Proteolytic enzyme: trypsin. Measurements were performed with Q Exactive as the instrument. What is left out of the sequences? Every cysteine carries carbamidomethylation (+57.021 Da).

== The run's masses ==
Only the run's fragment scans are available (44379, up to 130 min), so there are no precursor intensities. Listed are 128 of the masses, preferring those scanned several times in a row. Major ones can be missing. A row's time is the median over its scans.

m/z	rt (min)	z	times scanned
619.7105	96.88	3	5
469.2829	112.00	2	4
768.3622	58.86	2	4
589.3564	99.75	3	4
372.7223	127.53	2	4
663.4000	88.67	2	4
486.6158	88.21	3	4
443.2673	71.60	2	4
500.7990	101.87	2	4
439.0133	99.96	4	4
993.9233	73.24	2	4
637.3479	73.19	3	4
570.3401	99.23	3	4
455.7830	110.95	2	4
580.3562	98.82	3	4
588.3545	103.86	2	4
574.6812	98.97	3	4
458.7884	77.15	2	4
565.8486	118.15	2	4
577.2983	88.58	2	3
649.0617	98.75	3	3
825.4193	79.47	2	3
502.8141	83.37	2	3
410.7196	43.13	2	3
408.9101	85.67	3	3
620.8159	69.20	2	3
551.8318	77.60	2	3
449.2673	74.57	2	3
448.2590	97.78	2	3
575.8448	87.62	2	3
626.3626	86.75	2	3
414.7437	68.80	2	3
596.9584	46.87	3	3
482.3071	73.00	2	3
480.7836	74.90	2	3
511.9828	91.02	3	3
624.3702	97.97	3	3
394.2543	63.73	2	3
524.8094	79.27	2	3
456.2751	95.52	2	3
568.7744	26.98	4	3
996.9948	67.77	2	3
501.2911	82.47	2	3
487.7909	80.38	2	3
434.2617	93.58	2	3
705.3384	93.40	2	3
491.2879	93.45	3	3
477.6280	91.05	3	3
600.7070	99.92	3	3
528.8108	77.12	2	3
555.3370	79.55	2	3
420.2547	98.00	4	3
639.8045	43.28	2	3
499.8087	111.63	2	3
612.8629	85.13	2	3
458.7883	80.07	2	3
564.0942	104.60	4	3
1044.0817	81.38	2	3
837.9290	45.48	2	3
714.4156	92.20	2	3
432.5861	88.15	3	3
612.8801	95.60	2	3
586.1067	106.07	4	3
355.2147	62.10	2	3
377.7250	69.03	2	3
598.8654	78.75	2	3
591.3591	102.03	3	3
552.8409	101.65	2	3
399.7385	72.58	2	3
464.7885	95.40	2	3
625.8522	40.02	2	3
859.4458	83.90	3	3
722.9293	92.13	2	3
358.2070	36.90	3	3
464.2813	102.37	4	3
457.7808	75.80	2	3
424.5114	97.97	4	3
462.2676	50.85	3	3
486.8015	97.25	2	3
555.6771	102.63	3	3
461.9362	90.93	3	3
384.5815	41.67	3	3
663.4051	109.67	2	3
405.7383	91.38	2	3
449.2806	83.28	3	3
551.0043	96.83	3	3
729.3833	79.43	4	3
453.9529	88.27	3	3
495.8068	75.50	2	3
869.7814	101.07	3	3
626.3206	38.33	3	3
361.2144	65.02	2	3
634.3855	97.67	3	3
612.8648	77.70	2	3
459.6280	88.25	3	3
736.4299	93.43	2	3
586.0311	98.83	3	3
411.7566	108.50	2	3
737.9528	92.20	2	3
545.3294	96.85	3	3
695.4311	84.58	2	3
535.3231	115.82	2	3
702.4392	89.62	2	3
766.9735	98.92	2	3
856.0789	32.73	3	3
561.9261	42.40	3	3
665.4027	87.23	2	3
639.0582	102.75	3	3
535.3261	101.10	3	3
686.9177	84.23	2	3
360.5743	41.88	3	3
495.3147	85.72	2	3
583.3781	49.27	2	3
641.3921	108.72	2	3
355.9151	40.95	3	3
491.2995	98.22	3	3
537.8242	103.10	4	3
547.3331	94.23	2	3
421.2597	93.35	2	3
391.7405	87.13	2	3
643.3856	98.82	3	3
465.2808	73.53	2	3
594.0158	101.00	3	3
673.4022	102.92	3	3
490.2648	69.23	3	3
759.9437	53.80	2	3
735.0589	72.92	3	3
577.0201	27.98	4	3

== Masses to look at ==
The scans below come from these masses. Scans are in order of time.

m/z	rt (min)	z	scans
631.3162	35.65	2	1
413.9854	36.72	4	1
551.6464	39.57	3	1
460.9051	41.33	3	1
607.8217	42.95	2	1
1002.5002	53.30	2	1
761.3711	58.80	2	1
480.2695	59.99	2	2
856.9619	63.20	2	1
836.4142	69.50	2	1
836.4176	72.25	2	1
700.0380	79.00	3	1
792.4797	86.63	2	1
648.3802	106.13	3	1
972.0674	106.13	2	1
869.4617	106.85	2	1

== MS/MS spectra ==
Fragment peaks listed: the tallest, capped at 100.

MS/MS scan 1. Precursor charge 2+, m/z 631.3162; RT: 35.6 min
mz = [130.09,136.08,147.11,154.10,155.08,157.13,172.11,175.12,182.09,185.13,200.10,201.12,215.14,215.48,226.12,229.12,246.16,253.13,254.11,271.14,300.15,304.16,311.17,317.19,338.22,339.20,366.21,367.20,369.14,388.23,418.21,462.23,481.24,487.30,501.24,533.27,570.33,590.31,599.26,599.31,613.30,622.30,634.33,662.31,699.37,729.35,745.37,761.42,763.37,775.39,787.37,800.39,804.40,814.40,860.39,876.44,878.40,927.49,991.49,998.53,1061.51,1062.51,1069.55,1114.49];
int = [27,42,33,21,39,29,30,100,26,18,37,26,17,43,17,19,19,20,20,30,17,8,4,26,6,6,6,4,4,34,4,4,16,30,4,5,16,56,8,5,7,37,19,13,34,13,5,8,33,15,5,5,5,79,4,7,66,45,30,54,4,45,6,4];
First choice: QAALDEM[Oxidation]VAAAR
Chance of being right: 0.99
Ion assignments: int(AL-CO) 157.13; a2 172.11; y1 175.12; b2-H2O 182.09; int(AL) 185.13; b2 200.10; int(LD-CO) 201.12; int(LD) 229.12; y2 246.16; b3-H2O 253.13; b3-NH3 254.11; b3 271.14; int(ALD) 300.15; y3 317.19; b4-H2O 366.21; b4-NH3 367.20; y4 388.23; b5-H2O 481.24; y5 487.30; y6-CH4SO 570.33; precursor-H2O²⁺ 622.30; y6 634.33; y7-CH4SO 699.37; y7-H2O 745.37; y7 763.37; y8-CH4SO 814.40; y8-H2O 860.39; y8 878.40; y9-CH4SO 927.49; y9 991.49; y10-CH4SO 998.53; y10 1062.51; y11-CH4SO 1069.55

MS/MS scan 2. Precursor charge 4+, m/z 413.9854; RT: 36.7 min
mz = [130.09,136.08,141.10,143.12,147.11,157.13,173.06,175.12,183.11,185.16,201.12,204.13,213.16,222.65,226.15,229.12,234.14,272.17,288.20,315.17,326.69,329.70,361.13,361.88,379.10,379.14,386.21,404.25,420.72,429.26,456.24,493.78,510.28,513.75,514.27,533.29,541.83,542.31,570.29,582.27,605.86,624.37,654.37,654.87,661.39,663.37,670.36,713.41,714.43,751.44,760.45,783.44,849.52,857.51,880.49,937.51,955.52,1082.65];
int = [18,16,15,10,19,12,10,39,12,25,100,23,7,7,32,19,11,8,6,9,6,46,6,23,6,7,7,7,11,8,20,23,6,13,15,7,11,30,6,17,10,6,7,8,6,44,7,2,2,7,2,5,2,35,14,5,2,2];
First choice: DLVDGAPKPVKEGISK
Chance of being right: 0.99
Ion assignments: y1-NH3 130.09; y1 147.11; a2 201.12; b2 229.12; y2 234.14; int(KEG) 315.17; y4 404.25; y8²⁺ 429.26; y5 533.29; y10²⁺ 541.83; y12²⁺ 605.86; int(PVKEGI) 624.37; y13-H2O²⁺ 654.37; y13-H2O²⁺ isotope 654.87; y6 661.39; y13²⁺ 663.37; y7 760.45; y8 857.51; y10 1082.65

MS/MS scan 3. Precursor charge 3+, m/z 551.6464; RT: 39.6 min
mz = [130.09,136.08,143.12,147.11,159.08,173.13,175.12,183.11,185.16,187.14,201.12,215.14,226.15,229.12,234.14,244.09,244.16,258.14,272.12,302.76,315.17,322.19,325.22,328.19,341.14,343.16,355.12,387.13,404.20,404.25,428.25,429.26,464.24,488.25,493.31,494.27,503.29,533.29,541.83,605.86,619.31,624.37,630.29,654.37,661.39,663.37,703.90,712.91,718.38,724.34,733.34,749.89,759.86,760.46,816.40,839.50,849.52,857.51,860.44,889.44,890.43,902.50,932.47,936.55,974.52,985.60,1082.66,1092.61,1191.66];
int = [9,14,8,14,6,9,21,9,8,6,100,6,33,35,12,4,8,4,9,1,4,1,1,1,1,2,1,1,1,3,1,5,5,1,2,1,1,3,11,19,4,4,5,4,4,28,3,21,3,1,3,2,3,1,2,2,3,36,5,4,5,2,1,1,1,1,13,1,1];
Same neutral mass as scan 2, at another charge, but 3 min later. Recurring here: scan 2's y6, y7, y8, y8²⁺, y10, y10²⁺, y12²⁺ and y13²⁺.
First choice: DLVDGAPKPVKEGISK
Chance of being right: 0.99
Ion assignments: y1-NH3 130.09; y1 147.11; a2 201.12; int(PK) 226.15; b2 229.12; y2 234.14; int(DGA) 244.09; y5-H2O²⁺ 258.14; int(VDG) 272.12; int(KEG) 315.17; int(KPV) 325.22; b3 328.19; int(DGAP) 341.14; int(VDGA) 343.16; y4 404.25; int(KEGI) 428.25; y8²⁺ 429.26; y9²⁺ 493.31; y5 533.29; y10²⁺ 541.83; y12²⁺ 605.86; int(PVKEGI) 624.37; y13-H2O²⁺ 654.37; y6 661.39; y13²⁺ 663.37; y14-H2O²⁺ 703.90; y14²⁺ 712.91; y7 760.46; y8-H2O 839.50; y8 857.51; b10-H2O 974.52; y9 985.60; y10 1082.66

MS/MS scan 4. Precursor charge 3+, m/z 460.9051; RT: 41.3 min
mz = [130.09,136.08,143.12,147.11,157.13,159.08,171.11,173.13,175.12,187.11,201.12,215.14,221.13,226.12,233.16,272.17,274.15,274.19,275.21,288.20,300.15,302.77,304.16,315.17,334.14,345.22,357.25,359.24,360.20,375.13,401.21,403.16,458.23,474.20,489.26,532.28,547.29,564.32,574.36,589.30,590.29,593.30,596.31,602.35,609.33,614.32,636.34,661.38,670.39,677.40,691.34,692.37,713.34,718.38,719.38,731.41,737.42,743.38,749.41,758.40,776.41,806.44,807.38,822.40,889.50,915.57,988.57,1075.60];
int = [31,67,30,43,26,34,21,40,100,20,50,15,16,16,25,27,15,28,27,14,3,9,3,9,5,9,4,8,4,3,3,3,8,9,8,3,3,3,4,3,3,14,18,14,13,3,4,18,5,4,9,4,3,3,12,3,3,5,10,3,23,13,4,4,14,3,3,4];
First choice: ASM[Oxidation]SVIDSIADKK
Chance of being right: 0.98
Ion assignments: y1-NH3 130.09; y1 147.11; b2 159.08; y3-NH3²⁺ 187.11; y2 275.21; int(IAD) 300.15; int(ADK) 315.17; int(M[Oxidation]SV) 334.14; b4-H2O 375.13; b5-H2O 474.20; y5 574.36; y6 661.38; y7-H2O 758.40; y7 776.41; y8 889.50; y9 988.57; y10 1075.60

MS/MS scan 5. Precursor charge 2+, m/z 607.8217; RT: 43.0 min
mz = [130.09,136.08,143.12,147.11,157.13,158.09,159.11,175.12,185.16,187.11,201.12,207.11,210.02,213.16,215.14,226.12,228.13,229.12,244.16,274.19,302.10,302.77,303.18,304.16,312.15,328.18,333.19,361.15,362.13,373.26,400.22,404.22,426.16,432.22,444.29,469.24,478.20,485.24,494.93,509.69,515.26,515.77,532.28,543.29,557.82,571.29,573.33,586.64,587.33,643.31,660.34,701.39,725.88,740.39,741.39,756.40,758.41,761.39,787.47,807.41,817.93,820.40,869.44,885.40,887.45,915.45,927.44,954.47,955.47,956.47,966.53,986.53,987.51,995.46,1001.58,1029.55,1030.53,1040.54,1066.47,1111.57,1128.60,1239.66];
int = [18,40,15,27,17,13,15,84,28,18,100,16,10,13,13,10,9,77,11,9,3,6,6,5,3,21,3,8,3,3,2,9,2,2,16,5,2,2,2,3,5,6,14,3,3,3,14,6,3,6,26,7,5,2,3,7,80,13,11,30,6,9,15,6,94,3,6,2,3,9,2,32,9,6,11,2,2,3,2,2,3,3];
First choice: DLVEGQEAVVR
Chance of being right: 0.99
Ion assignments: y1-NH3 158.09; y1 175.12; int(LV-CO) 185.16; a2 201.12; int(LV) 213.16; b2 229.12; y2 274.19; b3 328.18; y3 373.26; y4 444.29; y5 573.33; y6 701.39; y7-NH3 741.39; y7 758.41; y8-H2O 869.44; y8 887.45; y9 986.53

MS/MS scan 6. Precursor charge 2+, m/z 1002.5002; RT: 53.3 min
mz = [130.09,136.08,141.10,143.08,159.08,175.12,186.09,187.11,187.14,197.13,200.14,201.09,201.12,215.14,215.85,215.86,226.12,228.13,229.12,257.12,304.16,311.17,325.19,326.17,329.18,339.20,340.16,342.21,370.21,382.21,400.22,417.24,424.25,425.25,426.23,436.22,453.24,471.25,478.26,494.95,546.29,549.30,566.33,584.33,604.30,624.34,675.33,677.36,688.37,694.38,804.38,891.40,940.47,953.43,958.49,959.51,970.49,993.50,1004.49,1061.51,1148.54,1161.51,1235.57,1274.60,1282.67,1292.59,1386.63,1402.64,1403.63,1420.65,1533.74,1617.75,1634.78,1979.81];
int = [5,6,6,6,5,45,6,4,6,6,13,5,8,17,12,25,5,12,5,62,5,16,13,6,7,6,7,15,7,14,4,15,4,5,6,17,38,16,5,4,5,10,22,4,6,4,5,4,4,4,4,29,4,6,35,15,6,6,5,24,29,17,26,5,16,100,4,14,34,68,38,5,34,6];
First choice: AANITIQGSSGLSEEEIER
Chance of being right: 0.99
Ion assignments: b2 143.08; y1 175.12; int(AN) 186.09; int(IT-CO) 187.14; int(IT-H2O) 197.13; int(NI-CO) 200.14; int(LS) 201.12; int(IT) 215.14; int(NI) 228.13; b3 257.12; y2 304.16; int(NIT-H2O) 311.17; int(NIT) 329.18; a4 342.21; b4 370.21; y3-NH3 400.22; y3 417.24; b5-H2O 453.24; b5 471.25; y4 546.29; b6-H2O 566.33; b6 584.33; y5 675.33; b7-H2O 694.38; y6 804.38; y7 891.40; y8 1004.49; y9 1061.51; y10 1148.54; y11 1235.57; y12 1292.59; y13-H2O 1402.64; y13-NH3 1403.63; y13 1420.65; y14 1533.74; y15-NH3 1617.75; y15 1634.78

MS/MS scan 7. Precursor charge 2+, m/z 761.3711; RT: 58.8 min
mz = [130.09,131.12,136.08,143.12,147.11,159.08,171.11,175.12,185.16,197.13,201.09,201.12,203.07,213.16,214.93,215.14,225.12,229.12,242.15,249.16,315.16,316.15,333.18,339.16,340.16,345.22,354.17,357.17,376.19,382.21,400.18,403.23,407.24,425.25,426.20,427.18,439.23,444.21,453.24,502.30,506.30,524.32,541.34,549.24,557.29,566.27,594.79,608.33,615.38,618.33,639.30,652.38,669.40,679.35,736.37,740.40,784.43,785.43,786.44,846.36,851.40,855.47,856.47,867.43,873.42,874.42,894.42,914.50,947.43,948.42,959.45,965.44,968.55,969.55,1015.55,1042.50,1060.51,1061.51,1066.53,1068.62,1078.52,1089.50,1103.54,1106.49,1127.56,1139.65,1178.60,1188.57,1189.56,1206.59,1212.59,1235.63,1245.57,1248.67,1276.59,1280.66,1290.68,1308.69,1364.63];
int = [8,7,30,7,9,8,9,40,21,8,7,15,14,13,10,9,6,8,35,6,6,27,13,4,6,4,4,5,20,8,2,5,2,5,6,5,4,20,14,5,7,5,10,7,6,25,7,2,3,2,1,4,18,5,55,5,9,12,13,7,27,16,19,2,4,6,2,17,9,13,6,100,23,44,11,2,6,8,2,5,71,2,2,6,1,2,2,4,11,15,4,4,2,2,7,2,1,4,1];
First choice: SDLQINDGIW[Trp->Kynurenin]GGSR
Chance of being right: 0.90
Ion assignments: int(GI-CO) 143.12; int(GI) 171.11; y1 175.12; int(DL-CO) 201.12; b2 203.07; int(DL) 229.12; int(LQ) 242.15; b3 316.15; int(DLQ) 357.17; y4 376.19; int(INDG) 400.18; b4-NH3 427.18; b4 444.21; y5-NH3 549.24; b5 557.29; y5 566.27; y11-H2O²⁺ 594.79; y6 679.35; y7 736.37; y8 851.40; y9-H2O 947.43; y9-NH3 948.42; y9 965.44; y10-H2O 1060.51; y10-NH3 1061.51; y10 1078.52; y11-H2O 1188.57; y11-NH3 1189.56; y11 1206.59

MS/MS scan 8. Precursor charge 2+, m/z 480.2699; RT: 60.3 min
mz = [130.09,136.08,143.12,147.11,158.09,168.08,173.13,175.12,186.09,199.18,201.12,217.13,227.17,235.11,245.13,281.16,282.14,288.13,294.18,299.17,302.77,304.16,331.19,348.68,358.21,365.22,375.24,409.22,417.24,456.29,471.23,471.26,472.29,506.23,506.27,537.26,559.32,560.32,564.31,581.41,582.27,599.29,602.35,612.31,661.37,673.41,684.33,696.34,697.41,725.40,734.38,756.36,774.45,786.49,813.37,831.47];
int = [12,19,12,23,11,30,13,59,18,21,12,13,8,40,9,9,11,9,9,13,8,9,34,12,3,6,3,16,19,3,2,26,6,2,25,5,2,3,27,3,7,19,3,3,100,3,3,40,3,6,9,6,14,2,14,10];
First choice: QGLPFIER
Chance of being right: 0.99
Ion assignments: a2 158.09; b2-H2O 168.08; y1 175.12; b2 186.09; int(PF-CO) 217.13; int(PF) 245.13; b3-H2O 281.16; b3-NH3 282.14; b3 299.17; y2 304.16; y5²⁺ 331.19; int(LPF) 358.21; y3 417.24; precursor-H2O²⁺ 471.26; y4 564.31; y5 661.37; y6 774.45; y7 831.47

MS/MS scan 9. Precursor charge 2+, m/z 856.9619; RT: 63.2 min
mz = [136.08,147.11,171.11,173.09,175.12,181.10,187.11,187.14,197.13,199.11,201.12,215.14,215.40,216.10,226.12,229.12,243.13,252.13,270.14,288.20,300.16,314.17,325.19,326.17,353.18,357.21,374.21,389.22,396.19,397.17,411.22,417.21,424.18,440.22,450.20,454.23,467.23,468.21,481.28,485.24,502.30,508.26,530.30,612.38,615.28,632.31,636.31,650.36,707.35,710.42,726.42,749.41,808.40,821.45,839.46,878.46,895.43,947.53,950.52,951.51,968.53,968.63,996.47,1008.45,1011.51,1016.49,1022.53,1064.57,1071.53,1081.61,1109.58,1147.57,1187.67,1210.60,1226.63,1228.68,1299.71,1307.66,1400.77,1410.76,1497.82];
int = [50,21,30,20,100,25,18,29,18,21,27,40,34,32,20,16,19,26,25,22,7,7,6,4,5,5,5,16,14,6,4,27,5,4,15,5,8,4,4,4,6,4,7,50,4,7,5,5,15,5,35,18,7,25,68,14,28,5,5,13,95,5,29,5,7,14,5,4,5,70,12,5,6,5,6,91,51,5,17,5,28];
First choice: TNPTAFIQNNPNLLR
Chance of being right: 0.99
Ion assignments: int(PT-CO) 171.11; int(TA) 173.09; y1 175.12; int(PT-H2O) 181.10; int(PT) 199.11; b2 216.10; int(PTA-H2O) 252.13; int(PTA) 270.14; y2 288.20; int(PNL) 325.19; int(FIQ) 389.22; b4-H2O 396.19; b4-NH3 397.17; int(PTAF) 417.21; b5-H2O 467.23; b5-NH3 468.21; b5 485.24; int(PTAFI) 530.30; y5 612.38; b6-NH3 615.28; b6 632.31; y11²⁺ 650.36; y6 726.42; y13²⁺ 749.41; y8-NH3 951.51; y8 968.53; y9 1081.61; y10 1228.68; y11 1299.71; y12 1400.77; y13 1497.82

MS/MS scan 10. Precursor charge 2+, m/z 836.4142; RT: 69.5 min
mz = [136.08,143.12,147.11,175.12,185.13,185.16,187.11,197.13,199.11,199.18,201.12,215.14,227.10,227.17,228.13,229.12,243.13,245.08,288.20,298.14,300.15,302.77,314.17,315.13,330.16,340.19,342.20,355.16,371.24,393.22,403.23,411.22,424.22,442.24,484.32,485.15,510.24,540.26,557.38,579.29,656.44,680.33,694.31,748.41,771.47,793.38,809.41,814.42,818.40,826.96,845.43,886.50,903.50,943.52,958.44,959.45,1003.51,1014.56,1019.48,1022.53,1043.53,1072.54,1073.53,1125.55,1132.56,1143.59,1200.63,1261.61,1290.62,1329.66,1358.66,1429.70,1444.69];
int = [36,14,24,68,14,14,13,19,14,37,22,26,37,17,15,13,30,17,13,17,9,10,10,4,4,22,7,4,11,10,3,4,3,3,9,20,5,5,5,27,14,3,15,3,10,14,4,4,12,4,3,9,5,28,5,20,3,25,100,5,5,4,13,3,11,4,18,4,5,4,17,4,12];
First choice: VE[Methyl]APELPEVDADFAR
Chance of being right: 0.85
Ion assignments: y1 175.12; a2 215.14; b2 243.13; int(APE) 298.14; b3 314.17; int(PEL) 340.19; y3 393.22; b4 411.22; y9²⁺ 510.24; b5 540.26; y5 579.29; y6 694.31; y7 793.38; y9 1019.48; y10 1132.56; y11 1261.61; y12 1358.66; y13 1429.70

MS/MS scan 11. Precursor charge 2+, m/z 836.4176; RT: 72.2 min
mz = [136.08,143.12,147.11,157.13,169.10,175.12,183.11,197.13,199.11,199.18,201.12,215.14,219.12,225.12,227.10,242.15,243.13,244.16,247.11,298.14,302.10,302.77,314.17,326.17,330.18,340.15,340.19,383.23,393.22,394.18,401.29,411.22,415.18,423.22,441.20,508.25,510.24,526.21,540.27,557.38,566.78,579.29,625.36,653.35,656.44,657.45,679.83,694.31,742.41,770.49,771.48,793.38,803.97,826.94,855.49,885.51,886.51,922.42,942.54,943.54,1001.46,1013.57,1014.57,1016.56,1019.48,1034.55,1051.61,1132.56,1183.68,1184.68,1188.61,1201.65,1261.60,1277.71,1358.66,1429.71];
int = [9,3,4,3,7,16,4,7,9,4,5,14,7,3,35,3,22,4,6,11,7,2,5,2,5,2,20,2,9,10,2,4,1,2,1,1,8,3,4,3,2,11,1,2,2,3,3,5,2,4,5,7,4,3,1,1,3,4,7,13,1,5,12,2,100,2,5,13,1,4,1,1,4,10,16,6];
The same precursor as scan 10, but 3 min later. Shared peaks include that scan's y6, y7, y9, y9²⁺, y10, y11, y12 and y13.
First choice: VE[Methyl]APELPEVDADFAR
Chance of being right: 0.90
Ion assignments: int(AP) 169.10; y1 175.12; int(PE-CO) 199.11; a2 215.14; b2-H2O 225.12; int(PE) 227.10; b2 243.13; int(APE) 298.14; int(DAD) 302.10; b3 314.17; int(PEV) 326.17; int(PEL) 340.19; a4 383.23; y3 393.22; b4 411.22; int(EVDA) 415.18; int(E[Methyl]APE) 441.20; y4 508.25; y9²⁺ 510.24; b5 540.27; y10²⁺ 566.78; y5 579.29; a6 625.36; b6 653.35; y12²⁺ 679.83; y6 694.31; y7 793.38; y8 922.42; y9-H2O 1001.46; y9 1019.48; y10 1132.56; y11 1261.60; y12 1358.66; y13 1429.71

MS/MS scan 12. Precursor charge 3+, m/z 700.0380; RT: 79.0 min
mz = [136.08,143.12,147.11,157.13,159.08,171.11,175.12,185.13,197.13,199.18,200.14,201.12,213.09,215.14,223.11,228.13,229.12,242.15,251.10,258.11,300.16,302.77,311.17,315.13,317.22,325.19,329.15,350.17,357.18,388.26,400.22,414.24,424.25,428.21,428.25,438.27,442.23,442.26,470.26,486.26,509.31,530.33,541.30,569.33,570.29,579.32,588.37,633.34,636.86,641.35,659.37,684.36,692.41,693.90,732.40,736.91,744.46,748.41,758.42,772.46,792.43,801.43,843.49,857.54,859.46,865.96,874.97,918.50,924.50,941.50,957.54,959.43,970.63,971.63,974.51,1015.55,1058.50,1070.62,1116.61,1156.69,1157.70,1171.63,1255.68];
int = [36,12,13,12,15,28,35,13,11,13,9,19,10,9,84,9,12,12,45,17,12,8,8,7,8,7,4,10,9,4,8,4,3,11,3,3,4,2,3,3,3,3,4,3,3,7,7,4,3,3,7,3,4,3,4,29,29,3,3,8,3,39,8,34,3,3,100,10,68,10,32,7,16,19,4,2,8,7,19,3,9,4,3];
First choice: SYVFESLRPTPELSFAVR
Chance of being right: 0.99
Ion assignments: imm. Y 136.08; int(AV-CO) 143.12; int(AV) 171.11; y1 175.12; int(SL) 201.12; a2 223.11; b2 251.10; b3 350.17; y5 579.32; y11²⁺ 636.86; y6 692.41; y13²⁺ 736.91; y14-H2O²⁺ 792.43; y14²⁺ 801.43; y15-H2O²⁺ 865.96; y15²⁺ 874.97; y8 918.50; y16²⁺ 924.50; y10 1116.61; y11-NH3 1255.68

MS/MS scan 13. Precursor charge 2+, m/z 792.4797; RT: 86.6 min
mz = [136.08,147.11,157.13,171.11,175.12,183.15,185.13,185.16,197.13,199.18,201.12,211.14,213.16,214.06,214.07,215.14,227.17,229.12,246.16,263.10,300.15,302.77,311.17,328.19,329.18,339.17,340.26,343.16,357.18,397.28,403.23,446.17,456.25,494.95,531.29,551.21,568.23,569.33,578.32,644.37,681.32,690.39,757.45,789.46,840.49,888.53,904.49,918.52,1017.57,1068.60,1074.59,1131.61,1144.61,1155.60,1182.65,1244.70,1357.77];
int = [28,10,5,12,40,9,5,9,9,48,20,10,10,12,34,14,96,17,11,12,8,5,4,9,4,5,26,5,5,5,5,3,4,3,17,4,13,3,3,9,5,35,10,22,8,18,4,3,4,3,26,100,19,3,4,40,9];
First choice: ILIIGGEVVPYALAR
Chance of being right: 0.99
Ion assignments: imm. Y 136.08; int(AL-CO) 157.13; int(IG) 171.11; y1 175.12; int(AL) 185.13; int(VP) 197.13; a2 199.18; int(EV-CO) 201.12; b2 227.17; int(EV) 229.12; y2 246.16; int(EVV) 328.19; b3 340.26; int(GGEV) 343.16; int(IGGE) 357.18; int(LIIG) 397.28; y6 690.39; y7 789.46; y8 888.53; y9 1017.57; y10 1074.59; y11 1131.61; y12 1244.70; y13 1357.77

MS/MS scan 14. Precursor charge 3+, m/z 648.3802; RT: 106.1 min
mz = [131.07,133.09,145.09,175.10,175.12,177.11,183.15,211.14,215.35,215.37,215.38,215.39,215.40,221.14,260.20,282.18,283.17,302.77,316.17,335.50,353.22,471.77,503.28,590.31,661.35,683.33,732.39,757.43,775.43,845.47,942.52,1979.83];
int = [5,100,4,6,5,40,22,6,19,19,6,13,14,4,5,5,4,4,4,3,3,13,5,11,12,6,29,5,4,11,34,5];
First choice: FSVLTAVGLLPIAASGADIK
Chance of being right: 0.90
Ion assignments: y2 260.20; int(PIA) 282.18; b3-H2O 316.17; int(PIAA) 353.22; y10²⁺ 471.77; y5 503.28; y6 590.31; y7 661.35; y8 732.39; b8-H2O 757.43; b8 775.43; y9 845.47; y10 942.52

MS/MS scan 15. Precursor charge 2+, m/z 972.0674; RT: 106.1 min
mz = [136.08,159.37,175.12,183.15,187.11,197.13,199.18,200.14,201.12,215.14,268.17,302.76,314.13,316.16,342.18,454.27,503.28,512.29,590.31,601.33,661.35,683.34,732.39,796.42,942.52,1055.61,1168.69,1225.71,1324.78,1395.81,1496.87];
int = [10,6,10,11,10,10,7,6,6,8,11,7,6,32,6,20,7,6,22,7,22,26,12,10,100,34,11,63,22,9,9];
Same neutral mass as scan 14, at another charge and at about the same time. Recurring here: scan 14's y5, y6, y7, y8 and y10.
First choice: FSVLTAVGLLPIAASGADIK
Chance of being right: 0.99
Ion assignments: int(SV) 187.11; int(LT-H2O) 197.13; int(LT) 215.14; b3-H2O 316.16; y5 503.28; y6 590.31; b6-H2O 601.33; y7 661.35; y8 732.39; y10 942.52; y11 1055.61; y12 1168.69; y13 1225.71; y14 1324.78; y15 1395.81; y16 1496.87

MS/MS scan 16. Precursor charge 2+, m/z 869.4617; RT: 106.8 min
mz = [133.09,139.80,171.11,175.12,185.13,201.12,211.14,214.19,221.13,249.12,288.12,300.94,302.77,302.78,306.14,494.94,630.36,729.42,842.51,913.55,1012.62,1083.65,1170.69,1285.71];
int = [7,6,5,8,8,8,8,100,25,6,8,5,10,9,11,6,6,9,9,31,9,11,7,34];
First choice: TFGFDSAVAIVAEALAR
Chance of being right: 0.99
Ion assignments: int(AV) 171.11; y1 175.12; int(AI) 185.13; a2 221.13; b2 249.12; b3 306.14; y6 630.36; y7 729.42; y8 842.51; y9 913.55; y10 1012.62; y11 1083.65; y12 1170.69; y13 1285.71

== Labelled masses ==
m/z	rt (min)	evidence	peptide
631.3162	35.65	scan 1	QAALDEM[Oxidation]VAAAR
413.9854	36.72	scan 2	DLVDGAPKPVKEGISK
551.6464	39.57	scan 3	DLVDGAPKPVKEGISK
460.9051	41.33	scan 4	ASM[Oxidation]SVIDSIADKK
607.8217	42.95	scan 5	DLVEGQEAVVR
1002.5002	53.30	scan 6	AANITIQGSSGLSEEEIER
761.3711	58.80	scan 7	SDLQINDGIW[Trp->Kynurenin]GGSR
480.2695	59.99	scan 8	QGLPFIER
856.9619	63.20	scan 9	TNPTAFIQNNPNLLR
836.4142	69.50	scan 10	VE[Methyl]APELPEVDADFAR
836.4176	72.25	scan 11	VE[Methyl]APELPEVDADFAR
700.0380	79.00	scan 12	SYVFESLRPTPELSFAVR
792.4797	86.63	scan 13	ILIIGGEVVPYALAR
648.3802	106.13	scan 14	FSVLTAVGLLPIAASGADIK
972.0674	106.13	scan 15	FSVLTAVGLLPIAASGADIK
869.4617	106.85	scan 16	TFGFDSAVAIVAEALAR